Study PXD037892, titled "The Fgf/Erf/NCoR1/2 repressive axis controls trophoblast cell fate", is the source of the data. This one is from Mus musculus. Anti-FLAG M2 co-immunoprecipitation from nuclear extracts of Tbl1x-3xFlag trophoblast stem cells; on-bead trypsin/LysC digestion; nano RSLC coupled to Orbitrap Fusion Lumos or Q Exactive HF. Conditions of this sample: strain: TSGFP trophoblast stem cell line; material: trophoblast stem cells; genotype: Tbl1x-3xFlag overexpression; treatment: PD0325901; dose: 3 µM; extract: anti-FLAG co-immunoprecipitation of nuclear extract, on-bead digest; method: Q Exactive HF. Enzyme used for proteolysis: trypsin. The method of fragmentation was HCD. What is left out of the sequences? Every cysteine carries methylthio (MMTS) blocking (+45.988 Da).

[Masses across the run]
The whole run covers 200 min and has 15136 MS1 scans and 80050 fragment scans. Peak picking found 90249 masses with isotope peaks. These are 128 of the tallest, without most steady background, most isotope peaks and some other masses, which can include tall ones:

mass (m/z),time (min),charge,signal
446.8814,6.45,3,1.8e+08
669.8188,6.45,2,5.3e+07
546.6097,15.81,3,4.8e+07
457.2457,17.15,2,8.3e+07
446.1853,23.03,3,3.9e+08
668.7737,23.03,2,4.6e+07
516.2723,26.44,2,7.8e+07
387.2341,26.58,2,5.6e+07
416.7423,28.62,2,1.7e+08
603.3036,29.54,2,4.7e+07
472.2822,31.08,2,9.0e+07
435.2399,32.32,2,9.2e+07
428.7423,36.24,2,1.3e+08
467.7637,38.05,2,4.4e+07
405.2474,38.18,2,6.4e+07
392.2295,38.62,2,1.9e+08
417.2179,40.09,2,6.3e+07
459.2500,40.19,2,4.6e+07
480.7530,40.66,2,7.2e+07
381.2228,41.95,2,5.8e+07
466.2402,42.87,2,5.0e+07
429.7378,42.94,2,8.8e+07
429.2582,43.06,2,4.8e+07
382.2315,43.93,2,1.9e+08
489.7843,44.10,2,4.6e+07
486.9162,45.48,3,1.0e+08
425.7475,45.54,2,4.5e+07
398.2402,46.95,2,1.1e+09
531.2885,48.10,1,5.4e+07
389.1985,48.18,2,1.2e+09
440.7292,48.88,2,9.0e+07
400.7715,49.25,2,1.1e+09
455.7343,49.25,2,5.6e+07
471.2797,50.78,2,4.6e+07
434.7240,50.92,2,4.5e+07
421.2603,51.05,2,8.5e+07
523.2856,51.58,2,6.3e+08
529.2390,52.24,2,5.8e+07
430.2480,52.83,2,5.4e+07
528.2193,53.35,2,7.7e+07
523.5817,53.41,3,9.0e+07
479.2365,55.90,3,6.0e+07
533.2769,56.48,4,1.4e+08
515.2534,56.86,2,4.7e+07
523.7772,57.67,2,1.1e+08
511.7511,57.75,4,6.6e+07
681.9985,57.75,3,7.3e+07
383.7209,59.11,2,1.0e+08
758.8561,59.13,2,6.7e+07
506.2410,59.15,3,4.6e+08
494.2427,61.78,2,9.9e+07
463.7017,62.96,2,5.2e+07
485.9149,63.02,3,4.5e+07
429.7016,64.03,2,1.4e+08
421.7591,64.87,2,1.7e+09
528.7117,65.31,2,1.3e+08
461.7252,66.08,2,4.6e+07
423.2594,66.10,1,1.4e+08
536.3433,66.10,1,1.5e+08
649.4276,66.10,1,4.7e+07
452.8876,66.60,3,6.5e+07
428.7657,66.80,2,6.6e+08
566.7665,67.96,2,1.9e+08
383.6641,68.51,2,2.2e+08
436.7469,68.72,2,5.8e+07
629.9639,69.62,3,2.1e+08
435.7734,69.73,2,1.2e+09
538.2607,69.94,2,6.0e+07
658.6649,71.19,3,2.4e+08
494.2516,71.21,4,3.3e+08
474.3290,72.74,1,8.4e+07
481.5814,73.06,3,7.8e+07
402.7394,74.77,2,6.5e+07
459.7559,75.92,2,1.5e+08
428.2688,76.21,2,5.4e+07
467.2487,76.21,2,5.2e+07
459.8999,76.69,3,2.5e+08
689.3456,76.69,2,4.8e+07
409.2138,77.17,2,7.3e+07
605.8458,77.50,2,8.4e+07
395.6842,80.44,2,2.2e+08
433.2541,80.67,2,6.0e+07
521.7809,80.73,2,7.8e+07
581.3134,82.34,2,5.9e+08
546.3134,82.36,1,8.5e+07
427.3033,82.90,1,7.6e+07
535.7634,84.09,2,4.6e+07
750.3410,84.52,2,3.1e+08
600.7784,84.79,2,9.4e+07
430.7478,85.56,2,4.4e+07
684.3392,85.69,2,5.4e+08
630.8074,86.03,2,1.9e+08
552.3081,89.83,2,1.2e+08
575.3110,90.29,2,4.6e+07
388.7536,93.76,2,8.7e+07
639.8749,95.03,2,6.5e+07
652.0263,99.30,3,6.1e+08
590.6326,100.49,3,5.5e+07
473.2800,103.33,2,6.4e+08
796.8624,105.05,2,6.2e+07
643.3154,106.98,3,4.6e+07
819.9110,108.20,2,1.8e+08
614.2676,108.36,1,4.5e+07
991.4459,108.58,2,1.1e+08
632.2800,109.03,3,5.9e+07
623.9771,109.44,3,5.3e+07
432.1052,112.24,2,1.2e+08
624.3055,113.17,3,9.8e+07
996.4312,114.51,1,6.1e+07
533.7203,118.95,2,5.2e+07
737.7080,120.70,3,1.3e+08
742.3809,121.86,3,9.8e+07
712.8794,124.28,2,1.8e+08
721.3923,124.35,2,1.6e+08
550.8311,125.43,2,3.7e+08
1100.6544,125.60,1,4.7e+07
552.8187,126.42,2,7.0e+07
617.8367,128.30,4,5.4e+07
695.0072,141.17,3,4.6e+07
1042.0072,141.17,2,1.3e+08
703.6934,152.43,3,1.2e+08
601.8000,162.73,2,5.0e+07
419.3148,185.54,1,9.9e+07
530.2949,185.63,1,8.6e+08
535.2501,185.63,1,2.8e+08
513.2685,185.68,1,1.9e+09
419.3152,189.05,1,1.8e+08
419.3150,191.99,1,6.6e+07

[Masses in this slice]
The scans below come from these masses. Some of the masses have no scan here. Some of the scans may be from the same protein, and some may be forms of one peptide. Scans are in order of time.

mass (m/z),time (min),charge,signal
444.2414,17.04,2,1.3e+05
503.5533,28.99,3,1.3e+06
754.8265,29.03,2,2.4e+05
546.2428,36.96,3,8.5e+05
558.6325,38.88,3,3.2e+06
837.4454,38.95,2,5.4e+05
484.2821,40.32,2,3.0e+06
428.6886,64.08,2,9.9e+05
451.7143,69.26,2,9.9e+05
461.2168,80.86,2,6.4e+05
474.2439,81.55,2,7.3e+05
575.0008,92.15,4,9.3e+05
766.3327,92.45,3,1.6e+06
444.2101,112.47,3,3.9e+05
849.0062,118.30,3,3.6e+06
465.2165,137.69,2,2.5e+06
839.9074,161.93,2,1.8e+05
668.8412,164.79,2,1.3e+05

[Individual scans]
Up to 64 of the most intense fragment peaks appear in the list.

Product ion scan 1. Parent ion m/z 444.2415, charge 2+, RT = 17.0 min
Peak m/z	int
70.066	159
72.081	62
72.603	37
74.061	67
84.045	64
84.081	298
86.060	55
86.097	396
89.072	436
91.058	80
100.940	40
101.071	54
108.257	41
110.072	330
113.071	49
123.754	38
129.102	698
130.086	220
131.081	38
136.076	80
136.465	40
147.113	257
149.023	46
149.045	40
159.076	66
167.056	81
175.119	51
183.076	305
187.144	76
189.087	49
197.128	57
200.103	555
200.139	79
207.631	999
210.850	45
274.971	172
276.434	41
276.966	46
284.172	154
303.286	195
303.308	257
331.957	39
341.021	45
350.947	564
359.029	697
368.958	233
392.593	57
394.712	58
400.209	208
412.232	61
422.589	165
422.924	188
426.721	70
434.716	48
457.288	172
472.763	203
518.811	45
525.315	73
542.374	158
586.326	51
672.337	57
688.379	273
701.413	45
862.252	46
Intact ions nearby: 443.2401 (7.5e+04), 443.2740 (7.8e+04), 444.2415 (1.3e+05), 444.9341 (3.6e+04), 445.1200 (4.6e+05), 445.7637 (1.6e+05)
Suggested sequence: AQYLQHK
Conf.: 99%
Other candidates: -
From: High mobility group protein 2-like 1 (Hmgxb4, Q80Y32)
Interpreted peaks: y1+ +K at 147.113 | y2+ +H at 284.172 | y3+ +Q at 412.232 | y4+ +L at 525.315 | y5+ +Y at 688.379 | b2+ +AQ at 200.103 | y1-H2O+ at 129.102 | y1-NH3+ at 130.086 | y6-NH3++ at 400.209 | b2-NH3+ at 183.076 | imm Q-NH3 at 84.045 | imm K-NH3 at 84.081 | imm L/I at 86.097 | imm Q at 101.071 | imm H at 110.072 | imm Y at 136.076

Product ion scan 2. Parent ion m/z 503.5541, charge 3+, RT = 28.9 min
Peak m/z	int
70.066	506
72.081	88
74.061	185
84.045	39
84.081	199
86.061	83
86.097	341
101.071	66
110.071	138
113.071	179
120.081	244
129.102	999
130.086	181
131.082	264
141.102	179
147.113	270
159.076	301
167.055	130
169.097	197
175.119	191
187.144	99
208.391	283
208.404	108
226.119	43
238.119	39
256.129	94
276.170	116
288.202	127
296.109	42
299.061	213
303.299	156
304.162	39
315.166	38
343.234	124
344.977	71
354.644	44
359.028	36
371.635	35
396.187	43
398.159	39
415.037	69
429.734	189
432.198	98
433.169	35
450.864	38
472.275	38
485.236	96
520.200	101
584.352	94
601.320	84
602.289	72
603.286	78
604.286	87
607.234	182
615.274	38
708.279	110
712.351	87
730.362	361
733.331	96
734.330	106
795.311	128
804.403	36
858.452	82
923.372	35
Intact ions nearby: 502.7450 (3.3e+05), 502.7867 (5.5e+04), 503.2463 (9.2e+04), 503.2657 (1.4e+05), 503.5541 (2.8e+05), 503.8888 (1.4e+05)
Suggested sequence: GTPASATGASTSSHCK
Conf.: 99%
Other candidates: -
From: Treacle protein (Tcof1, O08784)
Interpreted peaks: y1+ +K at 147.113 | y1++ at 74.061 | y2+ +C at 296.109 | y3+ +H at 433.169 | y4+ +S at 520.200 | y5+ +S at 607.234 | y6+ +T at 708.279 | y6++ at 354.644 | y7+ +S at 795.311 | y7++ at 398.159 | y9+ +GA at 923.372 | y14+++ at 450.864 | b2+ +GT at 159.076 | b3+ +P at 256.129 | b6+ +ASA at 485.236 | y1-H2O+ at 129.102 | y1-NH3+ at 130.086 | b3-H2O+ at 238.119 | b5-H2O+ at 396.187 | a2+ at 131.082 | imm P at 70.066 | imm K-NH3 at 84.081 | imm H at 110.071

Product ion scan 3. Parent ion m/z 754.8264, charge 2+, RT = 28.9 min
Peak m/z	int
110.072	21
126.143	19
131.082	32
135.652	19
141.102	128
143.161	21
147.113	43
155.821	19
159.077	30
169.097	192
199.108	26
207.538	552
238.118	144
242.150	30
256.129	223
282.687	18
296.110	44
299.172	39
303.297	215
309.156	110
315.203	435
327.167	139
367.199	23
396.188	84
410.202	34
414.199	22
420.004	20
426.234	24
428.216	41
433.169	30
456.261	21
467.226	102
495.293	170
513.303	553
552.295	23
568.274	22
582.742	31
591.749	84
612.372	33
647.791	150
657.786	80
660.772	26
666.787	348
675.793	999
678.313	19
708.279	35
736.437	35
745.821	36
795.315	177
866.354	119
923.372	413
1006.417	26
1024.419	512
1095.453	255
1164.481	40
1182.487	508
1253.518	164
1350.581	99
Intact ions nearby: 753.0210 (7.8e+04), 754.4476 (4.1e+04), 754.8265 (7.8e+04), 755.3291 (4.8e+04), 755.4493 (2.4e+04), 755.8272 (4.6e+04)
The same neutral mass as scan 2, at another charge and at about the same time. Shared peaks include that scan's b2+, b3+, y1+, y2+, y3+, y6+, y7+ and y9+.
Suggested sequence: GTPASATGASTSSHCK
Conf.: 99%
Other candidates: -
From: Treacle protein (Tcof1, O08784)
Interpreted peaks: y1+ +K at 147.113 | y2+ +C at 296.110 | y3+ +H at 433.169 | y6+ +TSS at 708.279 | y7+ +S at 795.315 | y8+ +A at 866.354 | y9+ +G at 923.372 | y10+ +T at 1024.419 | y11+ +A at 1095.453 | y12+ +S at 1182.487 | y12++ at 591.749 | y13+ +A at 1253.518 | y14+ +P at 1350.581 | y14++ at 675.793 | b2+ +GT at 159.077 | b3+ +P at 256.129 | b4+ +A at 327.167 | b5+ +S at 414.199 | y10-H2O+ at 1006.417 | y12-H2O+ at 1164.481 | y12-H2O++ at 582.742 | y14-H2O++ at 666.787 | b3-H2O+ at 238.118 | b4-H2O+ at 309.156 | b5-H2O+ at 396.188 | b6-H2O+ at 467.226 | b7-H2O+ at 568.274 | a2+ at 131.082 | a4+ at 299.172 | prec-H2O++ at 745.821 | internal PA-CO at 141.102 | internal PA at 169.097 | internal TP at 199.108 | internal PASAT at 428.216 | imm H at 110.072

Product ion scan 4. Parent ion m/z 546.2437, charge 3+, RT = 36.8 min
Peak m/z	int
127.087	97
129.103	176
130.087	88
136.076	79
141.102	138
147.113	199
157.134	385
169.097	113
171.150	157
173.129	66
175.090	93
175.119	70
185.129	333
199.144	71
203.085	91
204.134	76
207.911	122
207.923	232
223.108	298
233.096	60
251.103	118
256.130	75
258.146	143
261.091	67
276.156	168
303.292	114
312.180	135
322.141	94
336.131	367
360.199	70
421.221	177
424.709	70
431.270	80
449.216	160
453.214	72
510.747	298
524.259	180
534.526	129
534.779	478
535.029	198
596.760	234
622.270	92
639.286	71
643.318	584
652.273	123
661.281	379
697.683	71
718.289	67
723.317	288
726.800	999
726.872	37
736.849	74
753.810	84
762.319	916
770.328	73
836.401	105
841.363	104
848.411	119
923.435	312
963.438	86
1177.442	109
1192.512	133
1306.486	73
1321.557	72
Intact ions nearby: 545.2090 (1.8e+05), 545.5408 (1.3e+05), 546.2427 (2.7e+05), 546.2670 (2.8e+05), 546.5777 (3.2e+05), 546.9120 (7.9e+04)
Suggested sequence: IAMENDDGRTEEEK
Conf.: 99%
Other candidates: -
From: Ataxin-2-like protein (Atxn2l, Q7TQH0)
Interpreted peaks: y1+ +K at 147.113 | y2+ +E at 276.156 | y7+ at 848.411 | y7++ at 424.709 | y8+ +D at 963.438 | y10+ +ND at 1192.512 | y10++ at 596.760 | y11+ +E at 1321.557 | y11++ at 661.281 | y12++ +M at 726.800 | y13++ +A at 762.319 | b2+ +IA at 185.129 | y1-H2O+ at 129.103 | y1-NH3+ at 130.087 | y2-H2O+ at 258.146 | y11-H2O++ at 652.273 | y12-NH3++ at 718.289 | y13-NH3++ at 753.810 | a2+ at 157.134 | internal AM-CO at 175.090 | internal AM at 203.085 | internal ME-CO at 233.096 | internal ME at 261.091

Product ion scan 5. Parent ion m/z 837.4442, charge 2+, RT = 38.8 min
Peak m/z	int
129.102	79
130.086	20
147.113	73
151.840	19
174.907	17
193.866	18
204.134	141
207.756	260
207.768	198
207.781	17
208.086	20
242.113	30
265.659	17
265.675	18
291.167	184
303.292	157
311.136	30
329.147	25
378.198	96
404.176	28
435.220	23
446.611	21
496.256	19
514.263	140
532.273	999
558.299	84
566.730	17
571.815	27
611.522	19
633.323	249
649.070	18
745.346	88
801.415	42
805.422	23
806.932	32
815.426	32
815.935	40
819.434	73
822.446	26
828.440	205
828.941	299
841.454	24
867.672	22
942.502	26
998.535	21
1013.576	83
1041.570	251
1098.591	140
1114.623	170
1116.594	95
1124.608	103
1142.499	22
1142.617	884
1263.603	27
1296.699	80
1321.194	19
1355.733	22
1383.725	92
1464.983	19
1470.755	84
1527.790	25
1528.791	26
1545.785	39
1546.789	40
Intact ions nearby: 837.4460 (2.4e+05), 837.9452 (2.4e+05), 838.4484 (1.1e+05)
Suggested sequence: SSQVRPVSTVTPGSSGK
Conf.: 99%
Other candidates: -
From: Treacle protein (Tcof1, O08784)
Interpreted peaks: y1+ +K at 147.113 | y2+ +G at 204.134 | y3+ +S at 291.167 | y4+ +S at 378.198 | y5+ +G at 435.220 | y6+ +P at 532.273 | y7+ +T at 633.323 | y12+ at 1116.594 | b5+ at 558.299 | b8+ +PVS at 841.454 | b9+ +T at 942.502 | b10+ +V at 1041.570 | b11+ +T at 1142.617 | b11++ at 571.815 | b13+ +PG at 1296.699 | b14+ +S at 1383.725 | b15+ +S at 1470.755 | b16+ +G at 1527.790 | y1-H2O+ at 129.102 | y1-NH3+ at 130.086 | y6-H2O+ at 514.263 | y9-H2O+ at 815.426 | y12-H2O+ at 1098.591 | b11-H2O+ at 1124.608 | a10+ at 1013.576 | a11+ at 1114.623 | a14+ at 1355.733 | prec-H2O++ at 828.440 | prec-NH3++ at 828.941 | internal PGS at 242.113 | internal PGSS at 329.147 | b16+ 13C at 1528.791

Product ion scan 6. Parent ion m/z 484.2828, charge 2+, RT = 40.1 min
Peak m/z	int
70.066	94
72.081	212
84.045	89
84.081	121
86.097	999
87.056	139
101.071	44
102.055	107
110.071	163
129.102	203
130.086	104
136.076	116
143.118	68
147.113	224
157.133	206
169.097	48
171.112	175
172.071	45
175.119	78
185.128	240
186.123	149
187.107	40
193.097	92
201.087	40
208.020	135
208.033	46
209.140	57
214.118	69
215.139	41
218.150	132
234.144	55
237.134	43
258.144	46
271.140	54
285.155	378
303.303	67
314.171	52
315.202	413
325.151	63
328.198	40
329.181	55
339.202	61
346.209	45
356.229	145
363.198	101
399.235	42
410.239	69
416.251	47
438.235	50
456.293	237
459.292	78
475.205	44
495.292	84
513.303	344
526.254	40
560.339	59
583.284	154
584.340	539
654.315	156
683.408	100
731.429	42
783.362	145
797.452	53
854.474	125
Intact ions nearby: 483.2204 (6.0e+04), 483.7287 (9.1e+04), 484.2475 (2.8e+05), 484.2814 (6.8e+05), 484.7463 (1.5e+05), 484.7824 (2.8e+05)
Suggested sequence: LGNVAPTPAK
Conf.: 99%
Other candidates: -
From: Treacle protein (Tcof1, O08784)
Interpreted peaks: y1+ +K at 147.113 | y2+ +A at 218.150 | y3+ +P at 315.202 | y4+ +T at 416.251 | y5+ +P at 513.303 | y6+ +A at 584.340 | y7+ +V at 683.408 | y8+ +N at 797.452 | y9+ +G at 854.474 | b2+ +LG at 171.112 | b3+ +N at 285.155 | y1-H2O+ at 129.102 | y1-NH3+ at 130.086 | y5-H2O+ at 495.292 | b5-NH3+ at 438.235 | a2+ at 143.118 | internal AP at 169.097 | internal GN at 172.071 | internal NV-CO at 186.123 | internal NV at 214.118 | internal GNV at 271.140 | imm P at 70.066 | imm V at 72.081 | imm K-NH3 at 84.081 | imm L/I at 86.097 | imm N at 87.056

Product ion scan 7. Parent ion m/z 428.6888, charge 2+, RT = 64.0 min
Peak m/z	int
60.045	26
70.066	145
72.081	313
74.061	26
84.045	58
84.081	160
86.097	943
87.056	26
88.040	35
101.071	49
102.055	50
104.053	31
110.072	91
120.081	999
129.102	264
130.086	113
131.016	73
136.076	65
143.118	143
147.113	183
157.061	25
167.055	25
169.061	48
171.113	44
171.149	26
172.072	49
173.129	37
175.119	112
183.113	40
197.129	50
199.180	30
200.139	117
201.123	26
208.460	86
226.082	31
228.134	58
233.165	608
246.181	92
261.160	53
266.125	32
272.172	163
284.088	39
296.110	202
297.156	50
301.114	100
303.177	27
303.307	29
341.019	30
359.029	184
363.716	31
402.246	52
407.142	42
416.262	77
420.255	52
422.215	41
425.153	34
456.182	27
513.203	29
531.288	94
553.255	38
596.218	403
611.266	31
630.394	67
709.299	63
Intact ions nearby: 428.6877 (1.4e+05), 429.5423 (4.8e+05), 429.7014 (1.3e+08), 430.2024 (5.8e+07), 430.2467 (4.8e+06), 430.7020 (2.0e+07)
Suggested sequence: FIGNECK
Conf.: 95%
Other candidates: -
From: Stalled ribosome sensor GCN1 (Gcn1, E9PVA8)
Interpreted peaks: y1+ +K at 147.113 | y2+ +C at 296.110 | y3+ +E at 425.153 | y5+ +GN at 596.218 | y6+ +I at 709.299 | b2+ +FI at 261.160 | y1-H2O+ at 129.102 | y1-NH3+ at 130.086 | y3-H2O+ at 407.142 | a2+ at 233.165 | internal IG-CO at 143.118 | internal IG at 171.113 | internal GN at 172.072 | internal GNE at 301.114 | imm E-H2O at 84.045 | imm K-NH3 at 84.081 | imm L/I at 86.097 | imm N at 87.056 | imm E at 102.055 | imm F at 120.081

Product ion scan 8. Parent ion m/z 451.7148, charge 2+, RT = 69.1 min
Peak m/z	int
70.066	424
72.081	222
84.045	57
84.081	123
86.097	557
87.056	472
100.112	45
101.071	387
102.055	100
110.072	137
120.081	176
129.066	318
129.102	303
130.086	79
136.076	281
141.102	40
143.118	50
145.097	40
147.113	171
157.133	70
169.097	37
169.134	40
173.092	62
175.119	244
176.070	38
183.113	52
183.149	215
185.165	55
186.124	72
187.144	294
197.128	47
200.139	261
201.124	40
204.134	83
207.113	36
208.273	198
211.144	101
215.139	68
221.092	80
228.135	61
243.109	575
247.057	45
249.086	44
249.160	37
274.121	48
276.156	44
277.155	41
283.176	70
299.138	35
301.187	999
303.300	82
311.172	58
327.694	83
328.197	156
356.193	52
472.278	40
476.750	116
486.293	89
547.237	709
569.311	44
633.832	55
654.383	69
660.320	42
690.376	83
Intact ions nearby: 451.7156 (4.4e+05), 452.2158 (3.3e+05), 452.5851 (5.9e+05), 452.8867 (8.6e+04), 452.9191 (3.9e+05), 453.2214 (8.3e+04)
Suggested sequence: GANLPCPGK
Conf.: 99%
Other candidates: -
From: Treacle protein (Tcof1, O08784)
Interpreted peaks: y1+ +K at 147.113 | y2+ +G at 204.134 | y3+ +P at 301.187 | y5+ +PC at 547.237 | y5++ at 274.121 | y6+ +L at 660.320 | b2+ +GA at 129.066 | b3+ +N at 243.109 | b4+ +L at 356.193 | y1-H2O+ at 129.102 | y1-NH3+ at 130.086 | y2-H2O+ at 186.124 | y3-H2O+ at 283.176 | a2+ at 101.071 | a4+ at 328.197 | internal LP-CO at 183.149 | internal NL-CO at 200.139 | internal LP at 211.144 | internal NL at 228.135 | internal PC at 247.057 | imm P at 70.066 | imm K-NH3 at 84.081 | imm L/I at 86.097 | imm N at 87.056

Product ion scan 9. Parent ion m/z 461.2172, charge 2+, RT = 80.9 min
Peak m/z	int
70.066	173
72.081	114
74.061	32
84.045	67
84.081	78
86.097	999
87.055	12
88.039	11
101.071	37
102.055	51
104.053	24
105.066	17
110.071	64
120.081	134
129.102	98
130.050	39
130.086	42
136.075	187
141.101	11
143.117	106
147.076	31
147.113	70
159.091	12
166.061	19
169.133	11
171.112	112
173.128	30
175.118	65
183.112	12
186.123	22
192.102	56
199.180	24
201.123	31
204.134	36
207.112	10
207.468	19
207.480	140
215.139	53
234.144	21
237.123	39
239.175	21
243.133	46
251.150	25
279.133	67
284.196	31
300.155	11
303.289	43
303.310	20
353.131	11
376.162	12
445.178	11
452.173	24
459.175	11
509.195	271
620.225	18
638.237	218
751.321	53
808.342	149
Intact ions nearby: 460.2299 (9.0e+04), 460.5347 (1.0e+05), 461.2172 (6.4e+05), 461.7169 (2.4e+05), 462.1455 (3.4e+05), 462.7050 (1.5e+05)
Suggested sequence: LGLEGCQR
Conf.: 99%
Other candidates: -
From: Exosome complex component MTR3 (Exosc6, Q8BTW3)
Interpreted peaks: y1+ +R at 175.118 | y3+ +CQ at 452.173 | y4+ +G at 509.195 | y5+ +E at 638.237 | y6+ +L at 751.321 | y6++ at 376.162 | y7+ +G at 808.342 | b2+ +LG at 171.112 | b3+ +L at 284.196 | y5-H2O+ at 620.225 | a2+ at 143.117 | internal LE-CO at 215.139 | internal LE at 243.133 | internal GLE at 300.155 | imm E-H2O at 84.045 | imm L/I at 86.097 | imm Q at 101.071 | imm E at 102.055

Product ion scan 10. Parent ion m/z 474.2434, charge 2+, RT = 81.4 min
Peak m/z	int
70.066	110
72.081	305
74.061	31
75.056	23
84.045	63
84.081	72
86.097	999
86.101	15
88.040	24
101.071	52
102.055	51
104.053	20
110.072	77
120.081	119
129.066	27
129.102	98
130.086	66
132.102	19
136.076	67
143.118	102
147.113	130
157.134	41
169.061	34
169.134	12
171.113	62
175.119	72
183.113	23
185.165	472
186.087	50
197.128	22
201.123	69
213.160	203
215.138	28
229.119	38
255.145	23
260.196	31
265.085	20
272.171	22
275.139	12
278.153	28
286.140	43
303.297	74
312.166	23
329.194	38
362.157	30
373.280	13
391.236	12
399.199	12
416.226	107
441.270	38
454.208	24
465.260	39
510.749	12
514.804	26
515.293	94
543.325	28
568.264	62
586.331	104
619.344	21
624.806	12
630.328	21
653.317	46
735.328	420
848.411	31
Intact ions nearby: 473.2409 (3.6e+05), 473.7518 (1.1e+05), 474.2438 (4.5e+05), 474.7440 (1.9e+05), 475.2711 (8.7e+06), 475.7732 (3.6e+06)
Suggested sequence: VLCAVSGPR
Conf.: 99%
Other candidates: -
From: Exosome complex component MTR3 (Exosc6, Q8BTW3)
Interpreted peaks: y1+ +R at 175.119 | y2+ +P at 272.171 | y3+ +G at 329.194 | y4+ +S at 416.226 | y5+ +V at 515.293 | y6+ +A at 586.331 | y7+ +C at 735.328 | y8+ +L at 848.411 | b2+ +VL at 213.160 | b3+ +C at 362.157 | y2-NH3+ at 255.145 | y3-NH3+ at 312.166 | y4-NH3+ at 399.199 | a2+ at 185.165 | internal AV-CO at 143.118 | internal AV at 171.113 | imm P at 70.066 | imm V at 72.081 | imm L/I at 86.097

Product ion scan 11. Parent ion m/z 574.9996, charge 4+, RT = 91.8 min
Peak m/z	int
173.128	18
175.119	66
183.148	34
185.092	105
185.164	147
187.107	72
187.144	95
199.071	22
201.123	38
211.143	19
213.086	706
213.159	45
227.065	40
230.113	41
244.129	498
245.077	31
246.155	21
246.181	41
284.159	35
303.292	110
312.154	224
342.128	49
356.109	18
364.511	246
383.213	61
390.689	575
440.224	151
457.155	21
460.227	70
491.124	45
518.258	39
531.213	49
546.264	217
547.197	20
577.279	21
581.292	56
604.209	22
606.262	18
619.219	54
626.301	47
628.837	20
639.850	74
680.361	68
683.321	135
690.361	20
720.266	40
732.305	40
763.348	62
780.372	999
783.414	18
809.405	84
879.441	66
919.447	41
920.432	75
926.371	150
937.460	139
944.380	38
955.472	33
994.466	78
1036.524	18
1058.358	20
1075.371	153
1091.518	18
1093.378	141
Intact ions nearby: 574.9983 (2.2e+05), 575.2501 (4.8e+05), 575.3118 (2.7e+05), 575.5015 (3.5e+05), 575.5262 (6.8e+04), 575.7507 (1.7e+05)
Suggested sequence: EDETKPEDCIPDVPGNEHAR
Conf.: 99%
Other candidates: -
From: Retinitis pigmentosa 9 protein homolog (rp9, P97762)
Interpreted peaks: y1+ +R at 175.119 | y2+ +A at 246.155 | y3+ +H at 383.213 | y5+ +NE at 626.301 | y6+ +G at 683.321 | y7+ +P at 780.372 | y7++ at 390.689 | y8+ +V at 879.441 | y8++ at 440.224 | y9+ +D at 994.466 | y10+ +P at 1091.518 | y10++ at 546.264 | y10+++ at 364.511 | b2+ +ED at 245.077 | b8+ at 944.380 | b9+ +C at 1093.378 | b9++ at 547.197 | y7-NH3+ at 763.348 | b2-H2O+ at 227.065 | b3-H2O+ at 356.109 | b4-H2O+ at 457.155 | b8-H2O+ at 926.371 | b9-H2O+ at 1075.371 | internal IP-CO at 183.148 | internal PD-CO at 185.092 | internal IP at 211.143 | internal PD at 213.086 | internal PDV at 312.154 | internal PED at 342.128 | internal PEDC at 491.124 | internal PEDCI at 604.209 | internal PGNEHA at 606.262

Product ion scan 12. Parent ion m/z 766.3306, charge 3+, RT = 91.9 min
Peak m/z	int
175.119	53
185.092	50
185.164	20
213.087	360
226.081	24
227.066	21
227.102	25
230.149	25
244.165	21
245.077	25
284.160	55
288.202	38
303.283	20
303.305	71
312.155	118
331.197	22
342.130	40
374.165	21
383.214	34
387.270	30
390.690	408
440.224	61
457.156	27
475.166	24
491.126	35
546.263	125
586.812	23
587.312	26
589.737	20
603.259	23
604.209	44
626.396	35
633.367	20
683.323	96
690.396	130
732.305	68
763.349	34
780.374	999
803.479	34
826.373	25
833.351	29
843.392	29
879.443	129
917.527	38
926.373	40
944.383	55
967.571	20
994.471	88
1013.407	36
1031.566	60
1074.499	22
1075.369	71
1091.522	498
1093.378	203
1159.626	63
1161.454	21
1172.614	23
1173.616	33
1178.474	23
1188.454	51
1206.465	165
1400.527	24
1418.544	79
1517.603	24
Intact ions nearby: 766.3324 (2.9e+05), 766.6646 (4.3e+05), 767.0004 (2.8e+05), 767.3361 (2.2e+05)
The same neutral mass as scan 11, at another charge and at about the same time. The peaks in common include scan 11's y6+, y7+, y7++, y8+, y8++, y9+, y10+ and y10++.
Suggested sequence: EDETKPEDCIPDVPGNEHAR
Conf.: 99%
Other candidates: -
From: Retinitis pigmentosa 9 protein homolog (rp9, P97762)
Interpreted peaks: y1+ +R at 175.119 | y3+ +HA at 383.214 | y6+ +GNE at 683.323 | y7+ +P at 780.374 | y7++ at 390.690 | y8+ +V at 879.443 | y8++ at 440.224 | y9+ +D at 994.471 | y10+ +P at 1091.522 | y10++ at 546.263 | b2+ +ED at 245.077 | b4+ +ET at 475.166 | b5+ +K at 603.259 | b8+ +PED at 944.383 | b9+ +C at 1093.378 | b10+ +I at 1206.465 | b12+ +PD at 1418.544 | b13+ +V at 1517.603 | y7-NH3+ at 763.349 | y10-NH3+ at 1074.499 | b2-H2O+ at 227.066 | b4-H2O+ at 457.156 | b8-H2O+ at 926.373 | b9-H2O+ at 1075.369 | b10-H2O+ at 1188.454 | b12-H2O+ at 1400.527 | a10+ at 1178.474 | internal PD-CO at 185.092 | internal PD at 213.087 | internal PE at 227.102 | internal TK at 230.149 | internal PDV at 312.155 | internal PED at 342.130 | internal PEDC at 491.126 | internal PEDCI at 604.209

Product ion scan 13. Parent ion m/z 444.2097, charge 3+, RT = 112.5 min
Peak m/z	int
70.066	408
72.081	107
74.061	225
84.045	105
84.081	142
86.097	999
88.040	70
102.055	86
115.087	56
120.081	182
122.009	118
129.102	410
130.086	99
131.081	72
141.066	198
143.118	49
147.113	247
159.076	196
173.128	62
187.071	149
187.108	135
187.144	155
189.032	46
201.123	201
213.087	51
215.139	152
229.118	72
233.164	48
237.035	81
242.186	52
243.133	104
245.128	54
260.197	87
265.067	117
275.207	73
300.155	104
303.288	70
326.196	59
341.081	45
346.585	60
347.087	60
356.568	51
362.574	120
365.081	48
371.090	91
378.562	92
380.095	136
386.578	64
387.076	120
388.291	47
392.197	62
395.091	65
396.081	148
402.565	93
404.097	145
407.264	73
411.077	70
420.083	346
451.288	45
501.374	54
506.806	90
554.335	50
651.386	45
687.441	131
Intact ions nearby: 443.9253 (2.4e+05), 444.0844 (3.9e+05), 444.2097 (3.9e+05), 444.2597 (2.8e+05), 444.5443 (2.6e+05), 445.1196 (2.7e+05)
Suggested sequence: TGDKECPFFIK
Conf.: 99%
Other candidates: -
From: Retinitis pigmentosa 9 protein homolog (rp9, P97762)
Interpreted peaks: y1+ +K at 147.113 | y1++ at 74.061 | y2+ +I at 260.197 | y3+ +F at 407.264 | y4+ +F at 554.335 | y5+ +P at 651.386 | y5++ at 326.196 | b2+ +TG at 159.076 | y1-H2O+ at 129.102 | y1-NH3+ at 130.086 | y2-H2O+ at 242.186 | b2-H2O+ at 141.066 | a2+ at 131.081 | internal PFF at 392.197 | imm P at 70.066 | imm E-H2O at 84.045 | imm K-NH3 at 84.081 | imm L/I at 86.097 | imm D at 88.040 | imm E at 102.055 | imm F at 120.081

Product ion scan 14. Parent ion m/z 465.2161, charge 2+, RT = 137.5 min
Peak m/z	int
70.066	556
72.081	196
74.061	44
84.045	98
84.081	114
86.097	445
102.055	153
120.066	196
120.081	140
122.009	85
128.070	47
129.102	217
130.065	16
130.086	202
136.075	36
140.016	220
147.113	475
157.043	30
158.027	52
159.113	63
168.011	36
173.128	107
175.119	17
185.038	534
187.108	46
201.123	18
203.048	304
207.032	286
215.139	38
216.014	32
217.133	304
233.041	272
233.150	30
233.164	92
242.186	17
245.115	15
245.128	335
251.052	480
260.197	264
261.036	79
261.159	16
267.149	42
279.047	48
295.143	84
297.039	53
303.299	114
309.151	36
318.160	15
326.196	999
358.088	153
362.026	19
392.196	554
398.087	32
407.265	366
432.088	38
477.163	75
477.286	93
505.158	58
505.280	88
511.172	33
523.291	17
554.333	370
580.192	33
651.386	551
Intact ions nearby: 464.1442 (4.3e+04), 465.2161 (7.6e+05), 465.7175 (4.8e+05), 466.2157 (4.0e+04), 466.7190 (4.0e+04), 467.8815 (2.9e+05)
Against scan 13, this peptide measures about 401.19 Da lighter. Recurring here: scan 13's y1+, y2+, y3+, y4+, y5+ and y5++.
Suggested sequence: ECPFFIK
Conf.: 95%
Other candidates: -
From: Retinitis pigmentosa 9 protein homolog (rp9, P97762)
Interpreted peaks: y1+ +K at 147.113 | y2+ +I at 260.197 | y3+ +F at 407.265 | y4+ +F at 554.333 | y5+ +P at 651.386 | y5++ at 326.196 | b2+ +EC at 279.047 | y1-H2O+ at 129.102 | y1-NH3+ at 130.086 | y2-H2O+ at 242.186 | b2-H2O+ at 261.036 | b3-H2O+ at 358.088 | b4-H2O+ at 505.158 | a1+ at 102.055 | a2+ at 251.052 | internal PF-CO at 217.133 | internal FI-CO at 233.164 | internal PF at 245.128 | internal FI at 261.159 | internal FF-CO at 267.149 | internal FF at 295.143 | internal PFF at 392.196 | internal PFFI at 505.280 | imm P at 70.066 | imm E-H2O at 84.045 | imm K-NH3 at 84.081 | imm L/I at 86.097 | imm F at 120.081

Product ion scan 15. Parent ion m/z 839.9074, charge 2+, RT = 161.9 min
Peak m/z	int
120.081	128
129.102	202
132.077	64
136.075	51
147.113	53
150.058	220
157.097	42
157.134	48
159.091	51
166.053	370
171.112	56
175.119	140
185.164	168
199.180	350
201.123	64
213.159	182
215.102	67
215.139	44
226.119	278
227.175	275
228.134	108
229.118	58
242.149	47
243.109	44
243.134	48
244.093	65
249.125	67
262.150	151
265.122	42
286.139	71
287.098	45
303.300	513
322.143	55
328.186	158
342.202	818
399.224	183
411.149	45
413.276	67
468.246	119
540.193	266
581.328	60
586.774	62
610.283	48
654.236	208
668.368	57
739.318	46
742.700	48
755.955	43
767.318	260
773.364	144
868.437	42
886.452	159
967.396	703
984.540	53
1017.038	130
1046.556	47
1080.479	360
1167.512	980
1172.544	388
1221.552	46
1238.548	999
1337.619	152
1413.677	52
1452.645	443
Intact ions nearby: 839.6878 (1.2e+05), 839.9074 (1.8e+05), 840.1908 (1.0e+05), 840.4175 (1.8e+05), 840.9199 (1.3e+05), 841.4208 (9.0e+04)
Suggested sequence: ILDVASLEALNECSR
Conf.: 99%
Other candidates: -
From: Stalled ribosome sensor GCN1 (Gcn1, E9PVA8)
Interpreted peaks: y1+ +R at 175.119 | y2+ +S at 262.150 | y3+ +C at 411.149 | y4+ +E at 540.193 | y5+ +N at 654.236 | y6+ +L at 767.318 | y8+ +EA at 967.396 | y9+ +L at 1080.479 | y10+ +S at 1167.512 | y11+ +A at 1238.548 | y12+ +V at 1337.619 | y13+ +D at 1452.645 | b2+ +IL at 227.175 | b3+ +D at 342.202 | b6-H2O+ at 581.328 | a2+ at 199.180 | internal VA at 171.112 | internal SL at 201.123 | internal DV at 215.102 | internal LE-CO at 215.139 | internal LN at 228.134 | internal LD at 229.118 | internal LE at 243.134 | internal NE at 244.093 | internal DVA at 286.139 | internal LDV at 328.186 | internal LDVA at 399.224

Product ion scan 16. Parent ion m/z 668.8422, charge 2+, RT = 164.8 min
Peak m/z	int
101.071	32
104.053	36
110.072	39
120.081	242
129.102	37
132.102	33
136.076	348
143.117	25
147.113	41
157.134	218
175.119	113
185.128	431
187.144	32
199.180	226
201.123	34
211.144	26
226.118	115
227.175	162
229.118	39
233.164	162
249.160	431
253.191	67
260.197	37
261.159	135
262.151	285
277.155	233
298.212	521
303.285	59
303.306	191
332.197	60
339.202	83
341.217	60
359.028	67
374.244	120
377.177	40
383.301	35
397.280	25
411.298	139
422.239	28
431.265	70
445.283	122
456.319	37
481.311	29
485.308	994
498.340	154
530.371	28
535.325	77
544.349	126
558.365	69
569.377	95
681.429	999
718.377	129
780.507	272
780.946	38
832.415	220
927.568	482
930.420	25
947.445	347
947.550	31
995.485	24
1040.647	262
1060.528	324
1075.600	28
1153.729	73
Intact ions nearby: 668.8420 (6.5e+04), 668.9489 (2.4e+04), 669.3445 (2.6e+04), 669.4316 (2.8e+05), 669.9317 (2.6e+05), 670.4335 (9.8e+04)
Suggested sequence: YLLDNCAPLLR
Conf.: 99%
Other candidates: -
From: Stalled ribosome sensor GCN1 (Gcn1, E9PVA8)
Interpreted peaks: y1+ +R at 175.119 | y4+ +PLL at 498.340 | y5+ +A at 569.377 | y6+ +C at 718.377 | y7+ +N at 832.415 | y8+ +D at 947.445 | y9+ +L at 1060.528 | b2+ +YL at 277.155 | y4-NH3+ at 481.311 | y8-NH3+ at 930.420 | a2+ at 249.160 | imm Y at 136.076

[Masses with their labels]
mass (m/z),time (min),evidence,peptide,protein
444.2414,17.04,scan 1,AQYLQHK,Hmgxb4
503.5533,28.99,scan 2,GTPASATGASTSSHCK,Tcof1
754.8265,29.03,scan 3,GTPASATGASTSSHCK,Tcof1
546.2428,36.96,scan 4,IAMENDDGRTEEEK,Atxn2l
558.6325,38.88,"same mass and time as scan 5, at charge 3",SSQVRPVSTVTPGSSGK,Tcof1
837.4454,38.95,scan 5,SSQVRPVSTVTPGSSGK,Tcof1
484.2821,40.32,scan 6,LGNVAPTPAK,Tcof1
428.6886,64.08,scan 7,FIGNECK,Gcn1
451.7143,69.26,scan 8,GANLPCPGK,Tcof1
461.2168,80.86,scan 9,LGLEGCQR,Exosc6
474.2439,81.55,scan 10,VLCAVSGPR,Exosc6
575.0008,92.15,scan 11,EDETKPEDCIPDVPGNEHAR,rp9
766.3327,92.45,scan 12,EDETKPEDCIPDVPGNEHAR,rp9
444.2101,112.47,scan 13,TGDKECPFFIK,rp9
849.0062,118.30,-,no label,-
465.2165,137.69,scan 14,ECPFFIK,rp9
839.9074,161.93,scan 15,ILDVASLEALNECSR,Gcn1
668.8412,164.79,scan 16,YLLDNCAPLLR,Gcn1

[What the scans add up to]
- Scans 2, 3, 5, 6 and 8: 4 peptides of Treacle protein (Tcof1, O08784). These scans cover residues 242-251, 443-468 and 566-581 of its 1320 residues.
- Scans 7, 15 and 16: 3 peptides of Stalled ribosome sensor GCN1 (Gcn1, E9PVA8). These scans cover residues 241-251, 2241-2247 and 2635-2649 of its 2671 residues.
- Scans 9 and 10: 2 peptides of Exosome complex component MTR3 (Exosc6, Q8BTW3). These scans cover residues 62-70 and 244-251 of its 273 residues.
- Scans 11, 12, 13 and 14: 3 peptides of Retinitis pigmentosa 9 protein homolog (rp9, P97762). These scans cover residues 54-73 and 107-117 of its 213 residues.